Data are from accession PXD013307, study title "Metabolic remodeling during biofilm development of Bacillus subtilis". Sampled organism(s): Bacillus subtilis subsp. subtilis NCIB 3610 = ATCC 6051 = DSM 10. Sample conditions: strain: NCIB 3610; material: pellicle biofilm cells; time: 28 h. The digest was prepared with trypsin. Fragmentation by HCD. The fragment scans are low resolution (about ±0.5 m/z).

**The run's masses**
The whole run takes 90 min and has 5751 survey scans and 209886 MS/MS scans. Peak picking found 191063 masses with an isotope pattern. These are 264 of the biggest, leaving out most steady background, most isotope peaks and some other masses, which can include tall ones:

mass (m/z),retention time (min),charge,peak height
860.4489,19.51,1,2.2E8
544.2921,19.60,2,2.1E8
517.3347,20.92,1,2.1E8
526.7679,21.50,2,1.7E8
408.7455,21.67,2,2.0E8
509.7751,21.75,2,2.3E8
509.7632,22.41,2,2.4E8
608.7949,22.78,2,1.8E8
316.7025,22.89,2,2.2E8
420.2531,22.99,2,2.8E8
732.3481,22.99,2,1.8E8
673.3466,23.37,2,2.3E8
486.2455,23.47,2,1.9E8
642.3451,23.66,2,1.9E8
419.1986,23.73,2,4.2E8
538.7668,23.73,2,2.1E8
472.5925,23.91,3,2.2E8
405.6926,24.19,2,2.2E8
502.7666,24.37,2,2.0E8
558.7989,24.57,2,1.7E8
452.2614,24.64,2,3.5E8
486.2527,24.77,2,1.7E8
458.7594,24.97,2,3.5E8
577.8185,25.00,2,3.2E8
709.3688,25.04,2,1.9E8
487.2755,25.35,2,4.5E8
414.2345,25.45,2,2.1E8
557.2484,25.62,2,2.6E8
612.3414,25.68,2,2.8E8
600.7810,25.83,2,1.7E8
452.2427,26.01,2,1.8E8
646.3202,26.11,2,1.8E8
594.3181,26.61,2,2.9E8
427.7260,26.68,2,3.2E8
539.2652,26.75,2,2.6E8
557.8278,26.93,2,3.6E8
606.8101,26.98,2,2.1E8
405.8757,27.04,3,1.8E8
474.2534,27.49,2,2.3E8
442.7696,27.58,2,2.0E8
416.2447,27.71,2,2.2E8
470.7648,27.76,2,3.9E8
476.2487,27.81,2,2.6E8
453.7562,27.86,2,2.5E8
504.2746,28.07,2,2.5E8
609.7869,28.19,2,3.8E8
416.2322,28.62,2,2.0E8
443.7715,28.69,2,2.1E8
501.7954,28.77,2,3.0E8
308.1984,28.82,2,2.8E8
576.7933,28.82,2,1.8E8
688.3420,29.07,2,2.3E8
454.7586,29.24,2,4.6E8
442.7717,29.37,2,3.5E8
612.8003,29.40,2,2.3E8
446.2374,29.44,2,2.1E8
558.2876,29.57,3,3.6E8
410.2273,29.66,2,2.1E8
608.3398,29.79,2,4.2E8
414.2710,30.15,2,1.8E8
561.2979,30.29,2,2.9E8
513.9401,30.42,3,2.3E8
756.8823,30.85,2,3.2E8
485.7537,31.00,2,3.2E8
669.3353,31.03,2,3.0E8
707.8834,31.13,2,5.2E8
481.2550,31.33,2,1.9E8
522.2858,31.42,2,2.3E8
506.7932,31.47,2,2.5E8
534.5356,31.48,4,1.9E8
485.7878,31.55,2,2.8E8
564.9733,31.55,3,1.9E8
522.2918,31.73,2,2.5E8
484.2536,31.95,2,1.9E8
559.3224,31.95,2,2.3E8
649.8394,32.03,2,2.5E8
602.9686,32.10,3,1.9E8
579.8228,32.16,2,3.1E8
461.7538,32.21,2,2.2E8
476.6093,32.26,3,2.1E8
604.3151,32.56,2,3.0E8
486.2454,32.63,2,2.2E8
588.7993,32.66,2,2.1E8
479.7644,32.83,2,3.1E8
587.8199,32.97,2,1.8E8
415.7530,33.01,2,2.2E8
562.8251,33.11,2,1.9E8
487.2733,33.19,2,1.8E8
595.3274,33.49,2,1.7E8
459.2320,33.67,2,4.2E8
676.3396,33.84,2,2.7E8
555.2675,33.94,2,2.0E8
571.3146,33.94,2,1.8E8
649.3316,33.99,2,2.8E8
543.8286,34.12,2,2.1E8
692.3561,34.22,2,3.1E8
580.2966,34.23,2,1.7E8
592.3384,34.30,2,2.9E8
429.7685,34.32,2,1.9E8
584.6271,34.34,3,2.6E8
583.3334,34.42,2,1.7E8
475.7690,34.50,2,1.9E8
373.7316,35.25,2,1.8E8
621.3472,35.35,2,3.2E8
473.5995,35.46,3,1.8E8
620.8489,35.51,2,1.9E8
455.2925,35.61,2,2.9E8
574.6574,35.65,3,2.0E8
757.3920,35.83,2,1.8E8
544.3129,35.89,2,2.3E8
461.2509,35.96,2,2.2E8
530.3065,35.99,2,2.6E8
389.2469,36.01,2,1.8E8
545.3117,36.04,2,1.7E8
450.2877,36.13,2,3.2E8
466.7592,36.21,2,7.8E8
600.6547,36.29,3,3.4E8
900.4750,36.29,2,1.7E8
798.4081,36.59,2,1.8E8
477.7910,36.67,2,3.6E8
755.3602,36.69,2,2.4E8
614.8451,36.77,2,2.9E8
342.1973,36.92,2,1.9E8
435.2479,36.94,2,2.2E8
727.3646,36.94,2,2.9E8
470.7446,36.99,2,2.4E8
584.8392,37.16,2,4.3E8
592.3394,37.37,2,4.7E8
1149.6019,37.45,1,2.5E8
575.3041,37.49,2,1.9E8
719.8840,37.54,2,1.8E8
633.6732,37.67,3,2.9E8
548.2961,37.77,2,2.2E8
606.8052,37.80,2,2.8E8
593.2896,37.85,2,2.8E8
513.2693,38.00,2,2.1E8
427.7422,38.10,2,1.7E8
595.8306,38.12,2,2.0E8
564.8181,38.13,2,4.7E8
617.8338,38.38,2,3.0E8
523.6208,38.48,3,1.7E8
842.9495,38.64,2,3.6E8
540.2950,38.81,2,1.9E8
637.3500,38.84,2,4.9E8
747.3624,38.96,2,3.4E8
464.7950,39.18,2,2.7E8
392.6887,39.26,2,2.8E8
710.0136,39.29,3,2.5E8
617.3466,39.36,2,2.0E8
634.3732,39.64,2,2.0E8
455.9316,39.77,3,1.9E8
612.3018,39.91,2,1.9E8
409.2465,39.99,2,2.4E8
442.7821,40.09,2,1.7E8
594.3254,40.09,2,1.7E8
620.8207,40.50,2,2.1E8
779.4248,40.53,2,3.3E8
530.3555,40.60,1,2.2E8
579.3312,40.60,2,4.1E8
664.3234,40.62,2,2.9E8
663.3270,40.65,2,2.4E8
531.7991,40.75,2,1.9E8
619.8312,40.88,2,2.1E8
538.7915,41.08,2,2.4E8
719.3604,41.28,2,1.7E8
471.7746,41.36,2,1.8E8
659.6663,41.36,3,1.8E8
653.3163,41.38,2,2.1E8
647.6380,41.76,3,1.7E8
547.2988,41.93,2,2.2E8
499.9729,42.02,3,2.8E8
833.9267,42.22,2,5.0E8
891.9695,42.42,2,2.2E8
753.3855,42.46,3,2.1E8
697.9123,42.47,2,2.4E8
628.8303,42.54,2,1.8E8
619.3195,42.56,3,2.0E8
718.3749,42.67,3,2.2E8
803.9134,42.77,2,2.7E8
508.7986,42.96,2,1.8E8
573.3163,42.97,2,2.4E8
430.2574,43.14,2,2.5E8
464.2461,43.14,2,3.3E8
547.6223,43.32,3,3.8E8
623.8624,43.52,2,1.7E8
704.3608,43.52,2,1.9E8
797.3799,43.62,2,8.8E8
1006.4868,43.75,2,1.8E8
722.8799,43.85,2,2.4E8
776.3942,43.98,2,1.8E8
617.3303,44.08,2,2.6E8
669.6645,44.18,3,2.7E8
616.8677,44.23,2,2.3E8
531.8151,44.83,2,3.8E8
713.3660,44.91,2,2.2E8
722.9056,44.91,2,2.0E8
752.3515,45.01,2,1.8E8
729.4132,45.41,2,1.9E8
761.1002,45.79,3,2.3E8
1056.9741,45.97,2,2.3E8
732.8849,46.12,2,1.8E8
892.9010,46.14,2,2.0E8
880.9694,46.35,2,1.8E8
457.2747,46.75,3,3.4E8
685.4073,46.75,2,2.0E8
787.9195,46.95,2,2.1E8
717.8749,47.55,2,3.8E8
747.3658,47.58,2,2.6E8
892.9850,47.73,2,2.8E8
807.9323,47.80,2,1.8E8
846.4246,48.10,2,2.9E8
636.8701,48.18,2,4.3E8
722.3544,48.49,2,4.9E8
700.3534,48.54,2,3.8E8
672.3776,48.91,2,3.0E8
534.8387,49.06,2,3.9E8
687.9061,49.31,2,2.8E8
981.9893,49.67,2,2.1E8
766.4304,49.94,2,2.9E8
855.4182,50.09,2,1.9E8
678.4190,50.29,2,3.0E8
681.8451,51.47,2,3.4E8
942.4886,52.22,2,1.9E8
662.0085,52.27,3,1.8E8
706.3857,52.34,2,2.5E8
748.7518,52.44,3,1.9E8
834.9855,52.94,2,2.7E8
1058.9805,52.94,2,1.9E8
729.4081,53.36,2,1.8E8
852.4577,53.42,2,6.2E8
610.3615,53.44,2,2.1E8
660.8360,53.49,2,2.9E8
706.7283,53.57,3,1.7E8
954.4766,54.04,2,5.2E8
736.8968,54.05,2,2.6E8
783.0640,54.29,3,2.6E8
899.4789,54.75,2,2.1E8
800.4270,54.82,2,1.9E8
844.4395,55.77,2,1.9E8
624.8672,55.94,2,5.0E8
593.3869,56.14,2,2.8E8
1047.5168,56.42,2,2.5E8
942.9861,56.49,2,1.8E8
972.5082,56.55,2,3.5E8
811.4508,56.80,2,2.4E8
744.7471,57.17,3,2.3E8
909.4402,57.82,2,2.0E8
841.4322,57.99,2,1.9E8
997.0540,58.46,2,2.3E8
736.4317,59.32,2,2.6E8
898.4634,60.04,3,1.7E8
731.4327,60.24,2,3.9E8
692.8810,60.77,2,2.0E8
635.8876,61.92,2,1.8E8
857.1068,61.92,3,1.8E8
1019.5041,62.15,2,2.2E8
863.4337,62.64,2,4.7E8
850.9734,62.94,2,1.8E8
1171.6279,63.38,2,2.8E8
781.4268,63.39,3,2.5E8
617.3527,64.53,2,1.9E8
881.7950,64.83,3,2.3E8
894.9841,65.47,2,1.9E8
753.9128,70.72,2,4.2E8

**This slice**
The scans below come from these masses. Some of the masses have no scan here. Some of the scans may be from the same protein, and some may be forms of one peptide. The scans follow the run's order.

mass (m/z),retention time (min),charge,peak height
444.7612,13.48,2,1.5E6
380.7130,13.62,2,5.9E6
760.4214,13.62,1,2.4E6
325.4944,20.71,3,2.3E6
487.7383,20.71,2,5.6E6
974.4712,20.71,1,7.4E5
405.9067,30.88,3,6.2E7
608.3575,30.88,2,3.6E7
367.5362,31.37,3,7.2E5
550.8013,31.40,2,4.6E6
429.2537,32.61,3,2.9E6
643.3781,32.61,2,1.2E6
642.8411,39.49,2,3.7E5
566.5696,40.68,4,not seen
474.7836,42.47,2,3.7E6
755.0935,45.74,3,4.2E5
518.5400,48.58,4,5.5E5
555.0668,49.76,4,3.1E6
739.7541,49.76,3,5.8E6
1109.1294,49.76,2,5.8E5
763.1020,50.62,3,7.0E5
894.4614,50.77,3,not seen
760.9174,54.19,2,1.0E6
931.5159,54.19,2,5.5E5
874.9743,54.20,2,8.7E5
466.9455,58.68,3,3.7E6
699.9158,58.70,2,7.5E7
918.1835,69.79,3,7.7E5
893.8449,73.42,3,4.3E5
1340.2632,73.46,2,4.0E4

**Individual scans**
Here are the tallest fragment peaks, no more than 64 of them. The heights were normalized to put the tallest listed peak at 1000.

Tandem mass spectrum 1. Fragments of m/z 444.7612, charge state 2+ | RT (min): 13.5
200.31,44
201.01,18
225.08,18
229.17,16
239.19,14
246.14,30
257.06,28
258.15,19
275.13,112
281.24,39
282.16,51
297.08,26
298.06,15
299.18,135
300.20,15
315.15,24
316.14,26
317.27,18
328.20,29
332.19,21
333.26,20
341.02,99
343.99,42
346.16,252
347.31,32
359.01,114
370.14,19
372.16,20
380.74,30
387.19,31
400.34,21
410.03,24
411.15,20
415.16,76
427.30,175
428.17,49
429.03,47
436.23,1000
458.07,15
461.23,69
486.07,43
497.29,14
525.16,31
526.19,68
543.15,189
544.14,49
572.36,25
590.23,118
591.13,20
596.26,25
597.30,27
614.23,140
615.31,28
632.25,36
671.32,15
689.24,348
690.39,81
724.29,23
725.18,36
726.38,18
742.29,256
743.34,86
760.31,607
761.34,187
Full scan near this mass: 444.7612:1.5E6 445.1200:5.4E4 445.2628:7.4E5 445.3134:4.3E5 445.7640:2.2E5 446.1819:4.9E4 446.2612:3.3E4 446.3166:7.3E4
Matched peaks: 275.13 [y2], 282.16 [b3-17], 299.18 [b3], 328.20 [y3-18], 346.16 [y3], 428.17 [b4], 461.23 [y4], 525.16 [b5-18], 526.19 [b5-17], 543.15 [b5], 544.14 [b5+i], 590.23 [y5], 591.13 [y5+i], 596.26 [b6-18], 597.30 [b6-17], 614.23 [b6], 615.31 [b6+i], 689.24 [y6], 690.39 [y6+i], 724.29 [b7-18], 742.29 [b7], 760.31 [y7], 761.34 [y7+i]
Potential peptides:
1) KAVEDAKK [99%]
Protein: Small ribosomal subunit protein uS5 (rpsE, P21467)

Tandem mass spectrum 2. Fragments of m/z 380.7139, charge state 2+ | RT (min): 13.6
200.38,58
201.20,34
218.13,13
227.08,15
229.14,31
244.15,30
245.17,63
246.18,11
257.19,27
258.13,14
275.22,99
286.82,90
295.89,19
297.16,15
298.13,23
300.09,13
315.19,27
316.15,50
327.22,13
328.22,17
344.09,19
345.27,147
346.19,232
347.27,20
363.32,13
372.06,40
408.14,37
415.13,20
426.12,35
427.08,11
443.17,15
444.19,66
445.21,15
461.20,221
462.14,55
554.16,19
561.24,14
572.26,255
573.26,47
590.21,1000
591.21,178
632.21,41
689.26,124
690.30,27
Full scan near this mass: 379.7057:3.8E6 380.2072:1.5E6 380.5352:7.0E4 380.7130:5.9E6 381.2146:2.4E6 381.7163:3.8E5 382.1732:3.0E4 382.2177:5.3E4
Against scan 1, the neutral mass is about 128.09 Da lighter. Recurring here: that scan's y2, y3, y4, y5 and y6.
Matched peaks: 257.19 [y2-18], 275.22 [y2], 286.82 [y5-18(2+)], 345.27 [y6(2+)], 346.19 [y3], 444.19 [y4-17], 445.21 [y4-17+i], 461.20 [y4], 462.14 [y4+i], 572.26 [y5-18], 590.21 [y5], 591.21 [y5+i], 689.26 [y6], 690.30 [y6+i]
Potential peptides:
1) AVEDAKK [99%]
Protein: Small ribosomal subunit protein uS5 (rpsE, P21467)

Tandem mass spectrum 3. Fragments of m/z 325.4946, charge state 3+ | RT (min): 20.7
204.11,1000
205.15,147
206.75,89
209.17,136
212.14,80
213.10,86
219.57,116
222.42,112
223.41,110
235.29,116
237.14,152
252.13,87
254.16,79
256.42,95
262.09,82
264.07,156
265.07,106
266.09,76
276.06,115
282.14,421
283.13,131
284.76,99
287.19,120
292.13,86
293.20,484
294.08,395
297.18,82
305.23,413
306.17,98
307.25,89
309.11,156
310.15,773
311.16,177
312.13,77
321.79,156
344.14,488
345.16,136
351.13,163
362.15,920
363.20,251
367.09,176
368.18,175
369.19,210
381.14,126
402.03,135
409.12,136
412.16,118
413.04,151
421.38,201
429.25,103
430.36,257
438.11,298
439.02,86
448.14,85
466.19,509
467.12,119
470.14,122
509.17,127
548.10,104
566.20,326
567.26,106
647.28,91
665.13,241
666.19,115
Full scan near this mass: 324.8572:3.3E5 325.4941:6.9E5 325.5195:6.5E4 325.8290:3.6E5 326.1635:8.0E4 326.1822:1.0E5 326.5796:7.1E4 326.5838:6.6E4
Matched peaks: 204.11 [y2], 282.14 [a3], 305.23 [y3], 310.15 [b3], 362.15 [y4], 363.20 [y4+i], 409.12 [b4], 430.36 [y9(2+)], 466.19 [b5], 467.12 [b5+i], 509.17 [y5], 566.20 [y6], 567.26 [y6+i]
Potential peptides:
1) N[Deamidated]GHVGFGTGK [95%]
Protein: Small ribosomal subunit protein uS5 (rpsE, P21467)

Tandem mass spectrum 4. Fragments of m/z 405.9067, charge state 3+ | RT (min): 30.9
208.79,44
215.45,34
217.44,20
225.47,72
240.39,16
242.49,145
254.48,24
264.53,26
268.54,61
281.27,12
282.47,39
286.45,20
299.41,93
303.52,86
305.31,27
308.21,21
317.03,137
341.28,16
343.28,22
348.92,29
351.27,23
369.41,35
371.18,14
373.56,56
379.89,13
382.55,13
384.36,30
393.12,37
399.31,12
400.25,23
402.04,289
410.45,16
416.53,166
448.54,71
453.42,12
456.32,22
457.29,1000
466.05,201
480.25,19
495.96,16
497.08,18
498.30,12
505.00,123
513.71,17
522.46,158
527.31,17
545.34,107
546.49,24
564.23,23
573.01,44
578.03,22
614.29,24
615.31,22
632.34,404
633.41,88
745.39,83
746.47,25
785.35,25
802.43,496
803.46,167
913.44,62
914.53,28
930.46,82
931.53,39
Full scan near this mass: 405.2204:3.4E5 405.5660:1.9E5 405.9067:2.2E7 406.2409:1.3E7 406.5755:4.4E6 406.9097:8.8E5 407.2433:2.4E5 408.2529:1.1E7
Matched peaks: 317.03 [y5(2+)], 402.04 [y7(2+)], 457.29 [b9(2+)], 466.05 [y8(2+)], 522.46 [y9(2+)], 545.34 [y4], 546.49 [y4+i], 573.01 [y10(2+)], 614.29 [y5-18], 632.34 [y5], 633.41 [y5+i], 745.39 [y6], 746.47 [y6+i], 802.43 [y7], 803.46 [y7+i], 913.44 [b9], 914.53 [b9+i], 930.46 [y8], 931.53 [y8+i]
Potential peptides:
1) ATLQGLSELKR [99%]
Protein: Small ribosomal subunit protein uS5 (rpsE, P21467)

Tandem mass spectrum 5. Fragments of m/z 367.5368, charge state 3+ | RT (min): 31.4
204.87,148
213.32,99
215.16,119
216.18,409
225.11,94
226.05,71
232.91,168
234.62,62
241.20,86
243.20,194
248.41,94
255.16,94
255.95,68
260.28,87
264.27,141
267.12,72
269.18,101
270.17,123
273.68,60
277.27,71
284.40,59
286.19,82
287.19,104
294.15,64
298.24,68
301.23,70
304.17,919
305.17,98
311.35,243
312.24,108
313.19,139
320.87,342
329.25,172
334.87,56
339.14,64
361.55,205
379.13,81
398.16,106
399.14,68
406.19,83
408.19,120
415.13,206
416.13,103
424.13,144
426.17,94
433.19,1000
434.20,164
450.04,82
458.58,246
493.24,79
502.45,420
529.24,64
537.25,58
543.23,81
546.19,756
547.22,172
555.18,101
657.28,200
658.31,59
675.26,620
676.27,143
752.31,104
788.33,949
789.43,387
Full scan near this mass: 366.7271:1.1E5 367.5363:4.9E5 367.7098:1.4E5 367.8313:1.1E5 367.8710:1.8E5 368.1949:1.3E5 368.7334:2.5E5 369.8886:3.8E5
Matched peaks: 273.68 [y4(2+)], 304.17 [y2], 313.19 [b3], 334.87 [b6(2+)], 361.55 [parent-18(3+)], 408.19 [b4-18], 415.13 [y3-18], 426.17 [b4], 433.19 [y3], 434.20 [y3+i], 493.24 [y8-18(2+)], 502.45 [y8(2+)], 529.24 [y4-17], 537.25 [b5-18], 546.19 [y4], 547.22 [y4+i], 675.26 [y5], 676.27 [y5+i], 788.33 [y6], 789.43 [y6+i]
Potential peptides:
1) PSKLELEER [99%]
Protein: Small ribosomal subunit protein uS5 (rpsE, P21467)

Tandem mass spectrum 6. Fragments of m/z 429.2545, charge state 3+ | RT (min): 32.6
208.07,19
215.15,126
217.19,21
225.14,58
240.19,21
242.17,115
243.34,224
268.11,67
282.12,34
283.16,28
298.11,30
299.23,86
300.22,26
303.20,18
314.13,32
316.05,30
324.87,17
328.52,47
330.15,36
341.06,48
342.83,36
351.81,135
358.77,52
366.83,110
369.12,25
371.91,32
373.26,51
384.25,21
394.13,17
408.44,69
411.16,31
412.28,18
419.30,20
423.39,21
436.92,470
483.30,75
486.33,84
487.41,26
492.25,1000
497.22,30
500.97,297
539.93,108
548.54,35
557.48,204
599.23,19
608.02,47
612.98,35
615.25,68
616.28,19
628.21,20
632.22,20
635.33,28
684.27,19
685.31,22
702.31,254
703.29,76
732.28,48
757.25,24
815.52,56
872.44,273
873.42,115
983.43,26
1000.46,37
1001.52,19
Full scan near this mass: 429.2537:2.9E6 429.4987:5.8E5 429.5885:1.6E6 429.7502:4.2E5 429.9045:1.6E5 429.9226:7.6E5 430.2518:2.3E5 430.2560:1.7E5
Against scan 4, the neutral mass is about 70.04 Da heavier. Shifted by that mass, divided by the ion's charge: that scan's y4 to 615.25, y5 to 702.31, y5(2+) to 351.81, y6 to 815.52, y7 to 872.44.
Matched peaks: 268.11 [b3-18], 351.81 [y5(2+)], 373.26 [y2], 408.44 [y6(2+)], 436.92 [y7(2+)], 486.33 [y3], 487.41 [y3+i], 492.25 [y8-18(2+) or y8-17(2+)], 500.97 [y8(2+)], 557.48 [y9(2+)], 608.02 [y10(2+)], 615.25 [y4], 616.28 [y4+i], 685.31 [y5-17], 702.31 [y5], 703.29 [y5+i], 815.52 [y6], 872.44 [y7], 873.42 [y7+i], 1000.46 [y8], 1001.52 [y8+i]
Potential peptides:
1) ATLQGLSELK[Butyryl]R [60%]
Protein: Small ribosomal subunit protein uS5 (rpsE, P21467), if the peptide is right

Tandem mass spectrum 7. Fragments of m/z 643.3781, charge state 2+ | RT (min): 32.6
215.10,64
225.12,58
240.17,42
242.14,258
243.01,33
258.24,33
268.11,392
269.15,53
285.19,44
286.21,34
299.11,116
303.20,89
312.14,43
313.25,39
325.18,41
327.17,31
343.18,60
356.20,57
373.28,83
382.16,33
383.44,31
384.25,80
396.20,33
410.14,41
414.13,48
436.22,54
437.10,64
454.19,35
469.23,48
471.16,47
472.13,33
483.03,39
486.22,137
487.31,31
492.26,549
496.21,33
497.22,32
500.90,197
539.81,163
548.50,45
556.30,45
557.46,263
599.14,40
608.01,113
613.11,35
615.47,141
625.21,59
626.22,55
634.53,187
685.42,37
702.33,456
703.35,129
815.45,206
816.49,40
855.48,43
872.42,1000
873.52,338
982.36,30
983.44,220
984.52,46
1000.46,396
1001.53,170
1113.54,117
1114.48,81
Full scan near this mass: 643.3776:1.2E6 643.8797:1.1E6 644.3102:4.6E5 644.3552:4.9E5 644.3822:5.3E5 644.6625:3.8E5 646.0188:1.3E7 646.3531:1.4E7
Compared with scan 4, this peptide measures about 70.04 Da heavier. Shifted by that mass: scan 4's y4 to 615.47, y5 to 702.33, y6 to 815.45, y7 to 872.42, y8 to 1000.46.
Matched peaks: 258.24 [a3], 268.11 [b3-18], 356.20 [y2-17], 373.28 [y2], 396.20 [b4-18], 414.13 [b4], 454.19 [b5-17], 469.23 [y3-17], 471.16 [b5], 486.22 [y3], 487.31 [y3+i], 500.90 [y8(2+)], 557.46 [y9(2+)], 608.01 [y10(2+)], 615.47 [y4], 634.53 [parent-18(2+)], 702.33 [y5], 703.35 [y5+i], 815.45 [y6], 816.49 [y6+i], 855.48 [y7-17], 872.42 [y7], 873.52 [y7+i], 983.44 [y8-17], 984.52 [y8-17+i], 1000.46 [y8], 1001.53 [y8+i], 1113.54 [y9], 1114.48 [y9+i]
Potential peptides:
1) ATLQGLSELK[Butyryl]R [85%]
Protein: Small ribosomal subunit protein uS5 (rpsE, P21467)

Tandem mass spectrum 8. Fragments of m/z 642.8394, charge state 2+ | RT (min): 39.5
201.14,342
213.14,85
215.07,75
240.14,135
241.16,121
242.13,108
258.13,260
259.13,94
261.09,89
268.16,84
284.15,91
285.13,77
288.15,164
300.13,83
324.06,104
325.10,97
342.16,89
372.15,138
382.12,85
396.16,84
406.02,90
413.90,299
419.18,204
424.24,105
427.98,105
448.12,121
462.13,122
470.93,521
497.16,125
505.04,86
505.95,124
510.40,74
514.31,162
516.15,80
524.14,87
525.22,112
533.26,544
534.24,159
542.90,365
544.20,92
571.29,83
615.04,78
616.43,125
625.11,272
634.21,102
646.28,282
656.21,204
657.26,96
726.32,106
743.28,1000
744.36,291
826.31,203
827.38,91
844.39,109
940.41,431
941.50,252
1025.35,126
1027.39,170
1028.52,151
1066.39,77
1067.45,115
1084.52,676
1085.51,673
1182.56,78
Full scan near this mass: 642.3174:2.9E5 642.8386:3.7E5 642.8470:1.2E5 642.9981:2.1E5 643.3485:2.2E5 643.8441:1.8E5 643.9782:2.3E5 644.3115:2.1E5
Matched peaks: 201.14 [b2], 240.14 [b3-18], 258.13 [b3], 288.15 [y2], 372.15 [y6(2+)], 419.18 [y3], 470.93 [y8-18(2+)], 514.31 [y9(2+) or a6], 524.14 [b6-18], 525.22 [b6-17], 533.26 [y4], 534.24 [y4+i], 542.90 [y10(2+)], 646.28 [y5], 726.32 [y6-17], 743.28 [y6], 744.36 [y6+i], 844.39 [y7], 1027.39 [y9], 1066.39 [y10-18], 1067.45 [y10-17], 1084.52 [y10]
Potential peptides:
1) SLGS[Dehydrated]NTPINMIR [45%]
2) SLGSNT[Dehydrated]PINMIR [35%]
The peaks do not settle the modification site.
Protein: Small ribosomal subunit protein uS5 (rpsE, P21467)

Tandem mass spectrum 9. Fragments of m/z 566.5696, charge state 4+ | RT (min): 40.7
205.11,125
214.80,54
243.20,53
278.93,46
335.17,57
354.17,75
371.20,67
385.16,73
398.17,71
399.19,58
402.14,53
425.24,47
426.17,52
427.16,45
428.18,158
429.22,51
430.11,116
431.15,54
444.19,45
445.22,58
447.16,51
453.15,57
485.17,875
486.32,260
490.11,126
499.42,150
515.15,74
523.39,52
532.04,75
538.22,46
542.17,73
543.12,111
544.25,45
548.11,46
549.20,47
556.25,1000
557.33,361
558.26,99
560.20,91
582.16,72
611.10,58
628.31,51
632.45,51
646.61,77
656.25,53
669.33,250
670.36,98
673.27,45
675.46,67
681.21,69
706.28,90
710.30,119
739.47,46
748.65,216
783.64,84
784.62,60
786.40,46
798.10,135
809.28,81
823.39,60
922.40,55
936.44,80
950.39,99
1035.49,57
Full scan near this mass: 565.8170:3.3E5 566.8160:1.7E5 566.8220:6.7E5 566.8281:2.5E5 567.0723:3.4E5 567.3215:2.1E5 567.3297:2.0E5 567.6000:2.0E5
Matched peaks: 205.11 [b2], 335.17 [y7(2+)], 354.17 [y3-17], 371.20 [y3], 428.18 [y4], 430.11 [b5-17], 447.16 [b5], 485.17 [y5], 486.32 [y5+i], 538.22 [y6-18], 542.17 [b6-18], 543.12 [b6-17], 544.25 [b6-17+i], 556.25 [y6], 557.33 [y6+i], 560.20 [b6], 656.25 [b7-17], 669.33 [y7], 670.36 [y7+i], 673.27 [b7], 675.46 [y15(2+)], 706.28 [y23(3+)], 748.65 [b16(2+)], 786.40 [b8], 798.10 [b17(2+)]
Potential peptides:
1) FGAGNILLKPASEGT[Dehydrated]GVIAGGPVR [45%]
2) FGAGNILLKPAS[Dehydrated]EGTGVIAGGPVR [20%]
3) FGAGNILLKPASE[Dehydrated]GTGVIAGGPVR [20%]
The peaks do not settle the modification site.
Protein: Small ribosomal subunit protein uS5 (rpsE, P21467)

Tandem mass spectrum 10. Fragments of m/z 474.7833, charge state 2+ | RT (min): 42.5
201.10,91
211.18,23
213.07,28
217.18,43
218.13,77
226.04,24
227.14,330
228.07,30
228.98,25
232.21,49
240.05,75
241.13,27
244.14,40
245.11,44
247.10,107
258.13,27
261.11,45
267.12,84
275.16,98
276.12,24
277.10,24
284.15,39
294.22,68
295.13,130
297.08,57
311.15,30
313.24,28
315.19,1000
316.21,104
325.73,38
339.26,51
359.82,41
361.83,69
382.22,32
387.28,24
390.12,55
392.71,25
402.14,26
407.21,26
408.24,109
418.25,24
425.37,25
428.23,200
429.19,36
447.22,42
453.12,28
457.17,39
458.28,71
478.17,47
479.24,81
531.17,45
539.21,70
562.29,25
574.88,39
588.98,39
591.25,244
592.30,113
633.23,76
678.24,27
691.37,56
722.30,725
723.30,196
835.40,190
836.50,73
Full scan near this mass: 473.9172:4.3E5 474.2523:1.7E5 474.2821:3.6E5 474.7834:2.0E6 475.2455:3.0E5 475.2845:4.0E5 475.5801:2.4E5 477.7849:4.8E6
Matched peaks: 201.10 [y2-17], 218.13 [y2], 227.14 [b2], 315.19 [y3], 428.23 [y4], 429.19 [y4+i], 591.25 [y5], 592.30 [y5+i], 722.30 [y6], 723.30 [y6+i], 835.40 [y7], 836.50 [y7+i]
Potential peptides:
1) LLMYLPAK [99%]
Protein: Motility protein A (motA, P28611)

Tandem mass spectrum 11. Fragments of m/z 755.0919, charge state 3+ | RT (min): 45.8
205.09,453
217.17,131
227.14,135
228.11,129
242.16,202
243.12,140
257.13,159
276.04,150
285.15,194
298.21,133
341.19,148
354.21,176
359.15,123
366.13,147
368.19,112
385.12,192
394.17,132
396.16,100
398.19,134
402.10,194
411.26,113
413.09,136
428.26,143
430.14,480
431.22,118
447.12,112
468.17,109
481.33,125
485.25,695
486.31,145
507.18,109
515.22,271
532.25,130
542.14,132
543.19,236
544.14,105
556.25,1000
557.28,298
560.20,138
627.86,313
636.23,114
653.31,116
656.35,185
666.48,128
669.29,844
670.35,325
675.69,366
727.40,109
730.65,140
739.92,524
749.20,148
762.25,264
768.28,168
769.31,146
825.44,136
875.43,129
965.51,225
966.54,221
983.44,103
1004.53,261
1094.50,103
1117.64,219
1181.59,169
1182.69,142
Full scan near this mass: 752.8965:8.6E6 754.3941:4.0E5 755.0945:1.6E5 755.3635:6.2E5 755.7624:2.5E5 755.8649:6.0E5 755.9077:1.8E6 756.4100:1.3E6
Matched peaks: 205.09 [b2], 257.13 [y2-17], 276.04 [b3], 354.21 [y3-17], 428.26 [y4], 430.14 [b5-17], 431.22 [b5-17+i], 447.12 [b5], 485.25 [y5], 486.31 [y5+i], 532.25 [a6], 543.19 [b6-17], 544.14 [b6-17+i], 556.25 [y6], 557.28 [y6+i], 560.20 [b6], 669.29 [y7], 670.35 [y7+i], 675.69 [y15(2+)], 749.20 [parent-18(3+)], 825.44 [y9], 965.51 [y11], 1094.50 [y12], 1181.59 [y13], 1182.69 [y13+i]
Potential peptides:
1) FGAGNILLKPASEGT[Dehydrated]GVIAGGPVR [40%]
2) FGAGNILLKPASE[Dehydrated]GTGVIAGGPVR [25%]
3) FGAGNILLKPAS[Dehydrated]EGTGVIAGGPVR [20%]
The peaks do not settle the modification site.
Protein: Small ribosomal subunit protein uS5 (rpsE, P21467)

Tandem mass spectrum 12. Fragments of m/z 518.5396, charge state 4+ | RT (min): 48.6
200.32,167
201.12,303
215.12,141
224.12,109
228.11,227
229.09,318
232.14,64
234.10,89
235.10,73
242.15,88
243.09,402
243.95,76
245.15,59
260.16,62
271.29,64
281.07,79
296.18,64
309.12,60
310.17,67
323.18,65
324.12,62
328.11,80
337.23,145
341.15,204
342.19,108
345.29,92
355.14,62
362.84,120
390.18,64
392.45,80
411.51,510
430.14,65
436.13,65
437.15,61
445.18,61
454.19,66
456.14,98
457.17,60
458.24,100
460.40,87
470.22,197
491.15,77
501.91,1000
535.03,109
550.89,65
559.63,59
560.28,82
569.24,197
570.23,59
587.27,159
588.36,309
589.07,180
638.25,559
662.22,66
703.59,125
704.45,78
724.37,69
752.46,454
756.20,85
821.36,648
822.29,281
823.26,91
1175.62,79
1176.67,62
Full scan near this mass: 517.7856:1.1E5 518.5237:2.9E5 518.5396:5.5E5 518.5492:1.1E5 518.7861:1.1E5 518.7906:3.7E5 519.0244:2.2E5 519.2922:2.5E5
Matched peaks: 215.12 [y2-17], 228.11 [b2], 232.14 [y2], 323.18 [b3-18], 328.11 [y3-17], 341.15 [b3], 345.29 [y3], 362.84 [y6(2+)], 411.51 [y7(2+)], 458.24 [y4], 470.22 [b4], 501.91 [y14(3+)], 550.89 [y10-18(2+)], 560.28 [y10(2+) or b11-18(2+)], 569.24 [b5 or b11(2+)], 587.27 [y5], 588.36 [y11(2+)], 638.25 [y12(2+)], 703.59 [y13(2+)], 724.37 [y6], 821.36 [y7], 822.29 [y7+i], 1175.62 [y11], 1176.67 [y11+i]
Potential peptides:
1) NLIEVPMVGTT[Dehydrated]IPHEIIGR [45%]
2) NLIEVPMVGT[Dehydrated]TIPHEIIGR [45%]
The peaks do not settle the modification site.
Protein: Small ribosomal subunit protein uS5 (rpsE, P21467)

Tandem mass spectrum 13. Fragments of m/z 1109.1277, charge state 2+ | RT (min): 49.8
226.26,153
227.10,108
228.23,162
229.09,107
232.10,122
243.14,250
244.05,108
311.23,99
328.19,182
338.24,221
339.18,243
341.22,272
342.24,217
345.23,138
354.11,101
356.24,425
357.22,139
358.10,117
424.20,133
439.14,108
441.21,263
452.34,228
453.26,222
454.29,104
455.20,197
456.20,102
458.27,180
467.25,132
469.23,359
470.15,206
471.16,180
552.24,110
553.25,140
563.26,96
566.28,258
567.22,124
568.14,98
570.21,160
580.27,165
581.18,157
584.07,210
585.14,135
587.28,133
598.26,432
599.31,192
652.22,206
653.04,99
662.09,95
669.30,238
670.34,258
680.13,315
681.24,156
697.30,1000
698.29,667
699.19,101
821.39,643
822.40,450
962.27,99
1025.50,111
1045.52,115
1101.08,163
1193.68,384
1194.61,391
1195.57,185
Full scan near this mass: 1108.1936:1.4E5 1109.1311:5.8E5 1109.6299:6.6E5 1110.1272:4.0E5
Matched peaks: 232.10 [y2], 243.14 [b2], 328.19 [a3], 338.24 [b3-18], 339.18 [b3-17], 345.23 [y3], 356.24 [b3], 357.22 [b3+i], 441.21 [a4 or y4-17], 452.34 [b4-17], 458.27 [y4], 469.23 [b4], 570.21 [a5 or y5-17], 580.27 [b5-18], 587.28 [y5], 598.26 [b5], 599.31 [b5+i], 669.30 [a6], 697.30 [b6], 821.39 [y7], 1193.68 [y11]
Potential peptides:
1) KNLIEVPMVGTTIPHEIIGR [99%]
Protein: Small ribosomal subunit protein uS5 (rpsE, P21467)

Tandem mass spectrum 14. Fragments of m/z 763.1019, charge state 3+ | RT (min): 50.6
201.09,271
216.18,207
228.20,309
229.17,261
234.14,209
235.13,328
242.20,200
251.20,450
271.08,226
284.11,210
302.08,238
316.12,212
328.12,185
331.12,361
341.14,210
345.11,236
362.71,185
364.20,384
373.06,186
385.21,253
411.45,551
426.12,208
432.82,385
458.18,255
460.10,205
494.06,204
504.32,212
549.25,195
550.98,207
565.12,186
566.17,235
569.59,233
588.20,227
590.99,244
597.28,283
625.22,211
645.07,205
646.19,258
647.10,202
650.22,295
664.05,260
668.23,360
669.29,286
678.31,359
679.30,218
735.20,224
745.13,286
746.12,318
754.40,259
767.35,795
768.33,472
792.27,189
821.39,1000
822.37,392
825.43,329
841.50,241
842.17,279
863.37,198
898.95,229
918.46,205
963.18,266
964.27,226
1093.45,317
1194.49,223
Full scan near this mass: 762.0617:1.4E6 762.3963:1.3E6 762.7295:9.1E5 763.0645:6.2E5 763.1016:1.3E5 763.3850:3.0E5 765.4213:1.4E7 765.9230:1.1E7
Against scan 13, the neutral mass is about 70.04 Da heavier. Shared peaks include that scan's y3, y4 and y7. Moved by the same mass: that scan's b3 to 426.12, b5 to 668.23, b6 to 767.35.
Matched peaks: 328.12 [y3-17], 345.11 [y3], 362.71 [y6(2+)], 411.45 [y7(2+)], 426.12 [b3], 432.82 [b7(2+)], 458.18 [y4], 597.28 [y11(2+)], 650.22 [b5-18], 668.23 [b5], 767.35 [b6], 768.33 [b6+i], 821.39 [y7], 822.37 [y7+i], 963.18 [b17-18(2+)]
Potential peptides:
1) K[Butyryl]NLIEVPMVGTTIPHEIIGR [90%]
Protein: Small ribosomal subunit protein uS5 (rpsE, P21467)

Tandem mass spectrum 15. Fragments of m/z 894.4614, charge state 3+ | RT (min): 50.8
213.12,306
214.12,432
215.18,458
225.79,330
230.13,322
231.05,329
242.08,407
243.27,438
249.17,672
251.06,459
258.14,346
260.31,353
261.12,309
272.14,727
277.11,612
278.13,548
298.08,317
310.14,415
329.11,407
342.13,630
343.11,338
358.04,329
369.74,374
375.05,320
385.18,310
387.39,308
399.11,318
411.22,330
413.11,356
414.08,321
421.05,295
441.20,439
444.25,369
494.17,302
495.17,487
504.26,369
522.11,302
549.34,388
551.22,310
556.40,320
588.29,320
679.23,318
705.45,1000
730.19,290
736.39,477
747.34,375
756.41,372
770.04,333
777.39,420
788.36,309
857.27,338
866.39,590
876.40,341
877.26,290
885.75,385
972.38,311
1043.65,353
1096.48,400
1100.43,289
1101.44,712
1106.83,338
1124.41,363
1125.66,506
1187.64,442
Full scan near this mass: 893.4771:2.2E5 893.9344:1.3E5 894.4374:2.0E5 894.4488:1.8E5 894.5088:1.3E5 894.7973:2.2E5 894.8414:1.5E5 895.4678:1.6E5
Matched peaks: 551.22 [b6], 730.19 [y15(2+)], 777.39 [b8], 788.36 [y8], 972.38 [y10], 1043.65 [y11], 1100.43 [y12 or y23(2+)], 1187.64 [b26(2+)]
Potential peptides:
1) GTYGTALLLAGSDDM[Oxidation]PGAALLAGLGAMR with an M+2 precursor [25%]
2) KFELAASFLQHAQNAKYTEEDIK [25%]
More than one sequence is compatible with the scan.
Protein: ADP-dependent (S)-NAD(P)H-hydrate dehydratase (nnrD, P94368), if the peptide is right

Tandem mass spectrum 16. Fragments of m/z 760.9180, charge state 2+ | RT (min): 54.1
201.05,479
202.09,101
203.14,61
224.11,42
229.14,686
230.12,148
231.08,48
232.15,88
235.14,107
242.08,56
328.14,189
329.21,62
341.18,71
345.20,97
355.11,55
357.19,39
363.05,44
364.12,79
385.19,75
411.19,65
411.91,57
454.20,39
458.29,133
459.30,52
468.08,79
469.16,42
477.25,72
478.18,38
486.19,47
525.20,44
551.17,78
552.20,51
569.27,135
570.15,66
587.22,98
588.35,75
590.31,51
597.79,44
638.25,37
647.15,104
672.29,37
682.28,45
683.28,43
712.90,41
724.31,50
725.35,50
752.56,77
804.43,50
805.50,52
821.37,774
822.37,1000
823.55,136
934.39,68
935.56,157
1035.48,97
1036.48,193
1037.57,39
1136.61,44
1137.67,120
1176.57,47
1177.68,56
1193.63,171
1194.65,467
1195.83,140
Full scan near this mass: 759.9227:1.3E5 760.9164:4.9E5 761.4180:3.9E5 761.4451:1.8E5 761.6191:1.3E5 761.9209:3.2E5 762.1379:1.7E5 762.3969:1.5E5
Against scan 13, this peptide measures about 696.42 Da lighter. Recurring here: scan 13's y2, y3, y4, y7 and y11.
Matched peaks: 201.05 [a2], 229.14 [b2], 232.15 [y2], 328.14 [b3], 345.20 [y3], 357.19 [a4], 385.19 [b4], 411.19 [y7(2+)], 458.29 [y4], 459.30 [y4+i], 486.19 [b5], 569.27 [b6-18 or y5-18], 587.22 [b6], 647.15 [y12(2+)], 682.28 [b7-18], 724.31 [y6], 804.43 [y7-17], 821.37 [y7], 1035.48 [y9], 1136.61 [y10], 1193.63 [y11]
Potential peptides:
1) PMVGTTIPHEIIGR [99%]
Protein: Small ribosomal subunit protein uS5 (rpsE, P21467)

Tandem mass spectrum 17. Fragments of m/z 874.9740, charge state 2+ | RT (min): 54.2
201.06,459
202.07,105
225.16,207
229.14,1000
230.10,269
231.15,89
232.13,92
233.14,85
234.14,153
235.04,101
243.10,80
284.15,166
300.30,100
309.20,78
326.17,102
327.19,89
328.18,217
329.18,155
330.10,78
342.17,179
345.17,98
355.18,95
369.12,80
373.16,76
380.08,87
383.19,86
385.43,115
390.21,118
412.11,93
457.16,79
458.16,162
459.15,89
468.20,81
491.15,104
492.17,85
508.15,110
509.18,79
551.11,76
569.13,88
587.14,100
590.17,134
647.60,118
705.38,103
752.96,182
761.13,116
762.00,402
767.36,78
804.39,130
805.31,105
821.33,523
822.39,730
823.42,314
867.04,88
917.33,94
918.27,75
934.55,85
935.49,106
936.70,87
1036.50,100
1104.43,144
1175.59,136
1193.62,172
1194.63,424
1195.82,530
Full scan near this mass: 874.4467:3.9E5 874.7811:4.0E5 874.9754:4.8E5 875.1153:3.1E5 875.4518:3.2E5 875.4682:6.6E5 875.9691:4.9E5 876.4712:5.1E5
Relative to scan 16, this peptide measures about 228.11 Da heavier. The two peak together, so the shorter may have broken off the longer in the ion source. Shared peaks include scan 16's y2, y3, y4, y7 and y11. Shifted by that mass, divided by the ion's charge: scan 16's b2 to 457.16 (b4 here), y12(2+) to 761.13 (y14(2+) here).
Matched peaks: 201.06 [a2], 229.14 [b2], 232.13 [y2], 309.20 [b3-17], 326.17 [b3], 328.18 [y3-17], 345.17 [y3], 457.16 [b4], 458.16 [y4], 587.14 [y5], 761.13 [y14(2+)], 804.39 [y7-17], 821.33 [y7], 934.55 [y8], 1175.59 [y11-18], 1193.62 [y11]
Potential peptides:
1) EVPMVGTTIPHEIIGR [99%]
Protein: Small ribosomal subunit protein uS5 (rpsE, P21467)

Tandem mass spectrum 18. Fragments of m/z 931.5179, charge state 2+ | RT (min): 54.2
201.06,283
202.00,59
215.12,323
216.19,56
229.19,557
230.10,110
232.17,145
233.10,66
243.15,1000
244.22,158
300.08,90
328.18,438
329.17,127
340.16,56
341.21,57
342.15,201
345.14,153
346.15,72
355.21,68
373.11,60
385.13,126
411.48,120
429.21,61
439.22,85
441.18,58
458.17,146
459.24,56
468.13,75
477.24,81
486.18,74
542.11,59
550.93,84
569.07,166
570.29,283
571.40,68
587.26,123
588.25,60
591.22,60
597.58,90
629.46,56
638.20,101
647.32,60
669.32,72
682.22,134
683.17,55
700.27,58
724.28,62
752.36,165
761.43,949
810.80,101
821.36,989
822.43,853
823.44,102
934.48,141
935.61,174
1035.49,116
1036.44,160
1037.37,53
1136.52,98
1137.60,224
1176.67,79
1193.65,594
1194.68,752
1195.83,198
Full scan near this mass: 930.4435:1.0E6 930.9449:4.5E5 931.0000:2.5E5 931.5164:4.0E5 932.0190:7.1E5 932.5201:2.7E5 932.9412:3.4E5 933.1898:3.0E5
Compared with scan 17, the neutral mass is about 113.09 Da heavier. The two peak together, so the shorter may have broken off the longer in the ion source. Recurring here: scan 17's y2, y3, y4, y5, y7, y8 and y11. Moved by the same mass: scan 17's b2 to 342.15 (b3 here), b3 to 439.22 (b4 here), b4 to 570.29 (b5 here).
Matched peaks: 215.12 [a2], 232.17 [y2], 243.15 [b2], 328.18 [y3-17], 342.15 [b3], 345.14 [y3], 439.22 [b4], 441.18 [y4-17], 458.17 [y4], 459.24 [y4+i], 569.07 [y10(2+)], 570.29 [b5], 571.40 [b5+i], 587.26 [y5], 588.25 [y5+i], 597.58 [y11(2+)], 669.32 [b6], 724.28 [y6], 821.36 [y7], 934.48 [y8], 1035.49 [y9], 1136.52 [y10], 1176.67 [y11-17], 1193.65 [y11]
Potential peptides:
1) IEVPMVGTTIPHEIIGR [99%]
Protein: Small ribosomal subunit protein uS5 (rpsE, P21467)

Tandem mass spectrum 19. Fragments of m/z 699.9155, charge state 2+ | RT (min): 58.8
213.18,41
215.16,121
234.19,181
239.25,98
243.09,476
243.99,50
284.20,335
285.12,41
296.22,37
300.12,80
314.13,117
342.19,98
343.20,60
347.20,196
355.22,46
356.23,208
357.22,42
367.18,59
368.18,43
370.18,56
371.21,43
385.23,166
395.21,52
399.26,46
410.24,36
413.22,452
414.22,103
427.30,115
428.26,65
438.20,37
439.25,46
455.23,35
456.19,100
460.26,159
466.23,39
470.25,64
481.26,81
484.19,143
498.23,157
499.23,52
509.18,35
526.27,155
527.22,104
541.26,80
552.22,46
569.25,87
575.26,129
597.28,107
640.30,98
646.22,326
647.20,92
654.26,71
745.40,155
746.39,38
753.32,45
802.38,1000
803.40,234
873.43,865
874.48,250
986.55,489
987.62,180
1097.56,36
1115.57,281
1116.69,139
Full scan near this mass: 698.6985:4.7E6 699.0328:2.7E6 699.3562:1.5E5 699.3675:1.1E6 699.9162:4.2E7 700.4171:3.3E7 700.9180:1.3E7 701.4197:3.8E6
Matched peaks: 234.19 [y2], 284.20 [b3], 347.20 [y3], 385.23 [a4], 395.21 [b4-18], 413.22 [b4], 414.22 [b4+i], 460.26 [y4], 498.23 [a5], 526.27 [b5], 569.25 [a6], 575.26 [y5], 597.28 [b6], 646.22 [y6], 647.20 [y6+i], 654.26 [b7], 745.40 [y7], 746.39 [y7+i], 753.32 [b8], 802.38 [y8], 803.40 [y8+i], 873.43 [y9], 874.48 [y9+i], 986.55 [y10], 987.62 [y10+i], 1097.56 [y11-18], 1115.57 [y11], 1116.69 [y11+i]
Potential peptides:
1) AVLELAGVADILSK [99%]
Protein: Small ribosomal subunit protein uS5 (rpsE, P21467)

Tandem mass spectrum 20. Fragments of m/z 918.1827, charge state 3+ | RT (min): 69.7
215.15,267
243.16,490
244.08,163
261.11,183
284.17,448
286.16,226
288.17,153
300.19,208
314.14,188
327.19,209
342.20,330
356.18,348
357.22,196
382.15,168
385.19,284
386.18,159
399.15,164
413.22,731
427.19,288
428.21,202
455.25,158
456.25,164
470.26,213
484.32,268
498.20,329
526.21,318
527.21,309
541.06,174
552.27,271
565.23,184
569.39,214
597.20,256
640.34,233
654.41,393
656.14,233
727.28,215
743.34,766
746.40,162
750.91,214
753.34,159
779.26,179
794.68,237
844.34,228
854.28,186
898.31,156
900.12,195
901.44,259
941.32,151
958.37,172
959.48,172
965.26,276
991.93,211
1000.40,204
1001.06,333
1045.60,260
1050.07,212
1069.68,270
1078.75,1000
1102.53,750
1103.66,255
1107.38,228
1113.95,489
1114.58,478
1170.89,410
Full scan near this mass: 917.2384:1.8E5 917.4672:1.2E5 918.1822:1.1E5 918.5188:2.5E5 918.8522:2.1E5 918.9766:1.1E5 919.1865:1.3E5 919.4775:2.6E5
Matched peaks: 284.17 [b3], 288.17 [y2], 385.19 [a4], 413.22 [b4], 526.21 [b5], 569.39 [a6], 597.20 [b6], 654.41 [b7], 743.34 [y6], 750.91 [y13(2+)], 753.34 [b8], 794.68 [y14(2+)], 844.34 [y7], 958.37 [y8], 965.26 [y17(2+)], 1000.40 [y18(2+)], 1045.60 [y9], 1050.07 [y19(2+)], 1069.68 [y20-18(2+)], 1078.75 [y20(2+)], 1102.53 [y10], 1103.66 [y10+i], 1113.95 [y21(2+)], 1170.89 [y22(2+)]
Potential peptides:
1) AVLELAGVADILSK[Butyryl]SLGSNTPINMIR [30%]
Protein: Small ribosomal subunit protein uS5 (rpsE, P21467), if the peptide is right

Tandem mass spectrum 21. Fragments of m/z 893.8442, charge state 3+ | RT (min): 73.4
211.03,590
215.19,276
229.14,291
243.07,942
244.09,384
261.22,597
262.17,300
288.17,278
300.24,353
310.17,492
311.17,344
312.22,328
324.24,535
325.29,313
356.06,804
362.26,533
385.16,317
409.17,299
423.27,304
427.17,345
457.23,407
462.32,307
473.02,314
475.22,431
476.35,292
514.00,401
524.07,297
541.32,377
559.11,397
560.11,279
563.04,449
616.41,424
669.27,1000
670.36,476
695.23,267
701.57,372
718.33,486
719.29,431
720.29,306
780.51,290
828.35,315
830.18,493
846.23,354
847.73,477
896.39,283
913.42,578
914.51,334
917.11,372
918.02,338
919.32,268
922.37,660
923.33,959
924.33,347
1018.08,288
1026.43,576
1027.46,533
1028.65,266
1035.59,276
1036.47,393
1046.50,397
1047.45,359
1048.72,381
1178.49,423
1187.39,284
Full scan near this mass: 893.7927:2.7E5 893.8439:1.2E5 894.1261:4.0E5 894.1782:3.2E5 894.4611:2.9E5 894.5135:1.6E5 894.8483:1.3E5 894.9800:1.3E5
Matched peaks: 524.07 [y3], 896.39 [b9-17], 913.42 [b9], 914.51 [b9+i], 919.32 [b18-18(2+)], 922.37 [y7], 1026.43 [b10], 1035.59 [y8]
Potential peptides:
1) LVIGTSENVIPLIVPVLPEATYWR [90%]
Protein: ADP-dependent (S)-NAD(P)H-hydrate dehydratase (nnrD, P94368)

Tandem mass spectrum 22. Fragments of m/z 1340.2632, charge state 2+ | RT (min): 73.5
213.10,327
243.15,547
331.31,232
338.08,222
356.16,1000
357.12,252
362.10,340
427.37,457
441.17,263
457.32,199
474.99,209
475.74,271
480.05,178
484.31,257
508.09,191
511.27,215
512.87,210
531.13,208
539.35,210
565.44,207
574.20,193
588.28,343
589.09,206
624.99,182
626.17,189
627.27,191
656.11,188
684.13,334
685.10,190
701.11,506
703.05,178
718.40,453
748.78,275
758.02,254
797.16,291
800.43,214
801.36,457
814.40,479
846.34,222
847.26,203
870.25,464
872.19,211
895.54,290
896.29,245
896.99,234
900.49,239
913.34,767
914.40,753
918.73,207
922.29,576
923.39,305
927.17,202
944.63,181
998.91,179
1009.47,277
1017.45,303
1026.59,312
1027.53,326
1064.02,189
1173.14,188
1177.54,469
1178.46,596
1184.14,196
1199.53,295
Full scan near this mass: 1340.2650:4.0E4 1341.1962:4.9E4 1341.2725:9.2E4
Same neutral mass as scan 21, in a different charge state and at about the same time. Shared peaks include that scan's b9, b10 and y7.
Matched peaks: 213.10 [b2], 484.31 [b5], 814.40 [b8], 895.54 [b9-18], 913.34 [b9], 922.29 [y7], 923.39 [y7+i], 1009.47 [b10-17], 1026.59 [b10], 1177.54 [y21(2+)]
Potential peptides:
1) LVIGTSENVIPLIVPVLPEATYWR [90%]
Protein: ADP-dependent (S)-NAD(P)H-hydrate dehydratase (nnrD, P94368)

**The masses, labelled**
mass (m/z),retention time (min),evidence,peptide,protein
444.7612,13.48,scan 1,KAVEDAKK,rpsE
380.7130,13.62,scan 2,AVEDAKK,rpsE
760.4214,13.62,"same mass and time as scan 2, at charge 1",AVEDAKK,rpsE
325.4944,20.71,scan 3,N[Deamidated]GHVGFGTGK,rpsE
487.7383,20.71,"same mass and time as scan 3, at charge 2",N[Deamidated]GHVGFGTGK,rpsE
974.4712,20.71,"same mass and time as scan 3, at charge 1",N[Deamidated]GHVGFGTGK,rpsE
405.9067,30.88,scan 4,ATLQGLSELKR,rpsE
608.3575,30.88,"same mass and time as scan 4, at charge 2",ATLQGLSELKR,rpsE
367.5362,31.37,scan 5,PSKLELEER,rpsE
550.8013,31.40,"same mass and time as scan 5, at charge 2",PSKLELEER,rpsE
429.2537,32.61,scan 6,ATLQGLSELK[Butyryl]R (uncertain),"rpsE, if the peptide is right"
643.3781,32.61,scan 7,ATLQGLSELK[Butyryl]R,rpsE
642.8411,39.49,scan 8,SLGS[Dehydrated]NTPINMIR (site uncertain),rpsE
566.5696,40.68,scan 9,FGAGNILLKPASEGT[Dehydrated]GVIAGGPVR (site uncertain),rpsE
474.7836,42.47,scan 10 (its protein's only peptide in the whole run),LLMYLPAK,motA (rests on one peptide)
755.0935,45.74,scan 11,FGAGNILLKPASEGT[Dehydrated]GVIAGGPVR (site uncertain),rpsE
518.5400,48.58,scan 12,NLIEVPMVGTT[Dehydrated]IPHEIIGR (site uncertain),rpsE
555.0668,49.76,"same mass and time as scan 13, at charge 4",KNLIEVPMVGTTIPHEIIGR,rpsE
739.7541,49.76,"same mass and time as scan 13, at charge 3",KNLIEVPMVGTTIPHEIIGR,rpsE
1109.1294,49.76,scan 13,KNLIEVPMVGTTIPHEIIGR,rpsE
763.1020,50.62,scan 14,K[Butyryl]NLIEVPMVGTTIPHEIIGR,rpsE
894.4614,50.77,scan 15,GTYGTALLLAGSDDM[Oxidation]PGAALLAGLGAMR with an M+2 precursor (only a guess),"nnrD, if the peptide is right"
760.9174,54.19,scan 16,PMVGTTIPHEIIGR,rpsE
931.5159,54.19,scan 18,IEVPMVGTTIPHEIIGR,rpsE
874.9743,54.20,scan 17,EVPMVGTTIPHEIIGR,rpsE
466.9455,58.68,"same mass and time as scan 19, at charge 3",AVLELAGVADILSK,rpsE
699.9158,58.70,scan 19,AVLELAGVADILSK,rpsE
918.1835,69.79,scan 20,AVLELAGVADILSK[Butyryl]SLGSNTPINMIR (only a guess),"rpsE, if the peptide is right"
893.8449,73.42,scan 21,LVIGTSENVIPLIVPVLPEATYWR,nnrD
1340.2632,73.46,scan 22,LVIGTSENVIPLIVPVLPEATYWR,nnrD

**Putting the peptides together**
- Scans 1, 2, 3, 4, 5, 7, 8, 9, 11, 12, 13, 14, 16, 17, 18 and 19: 13 peptides of Small ribosomal subunit protein uS5 (rpsE, P21467). These scans cover residues 6-14, 43-52 and 62-149 of its 166 residues. Scans 6 and 20 may belong here too.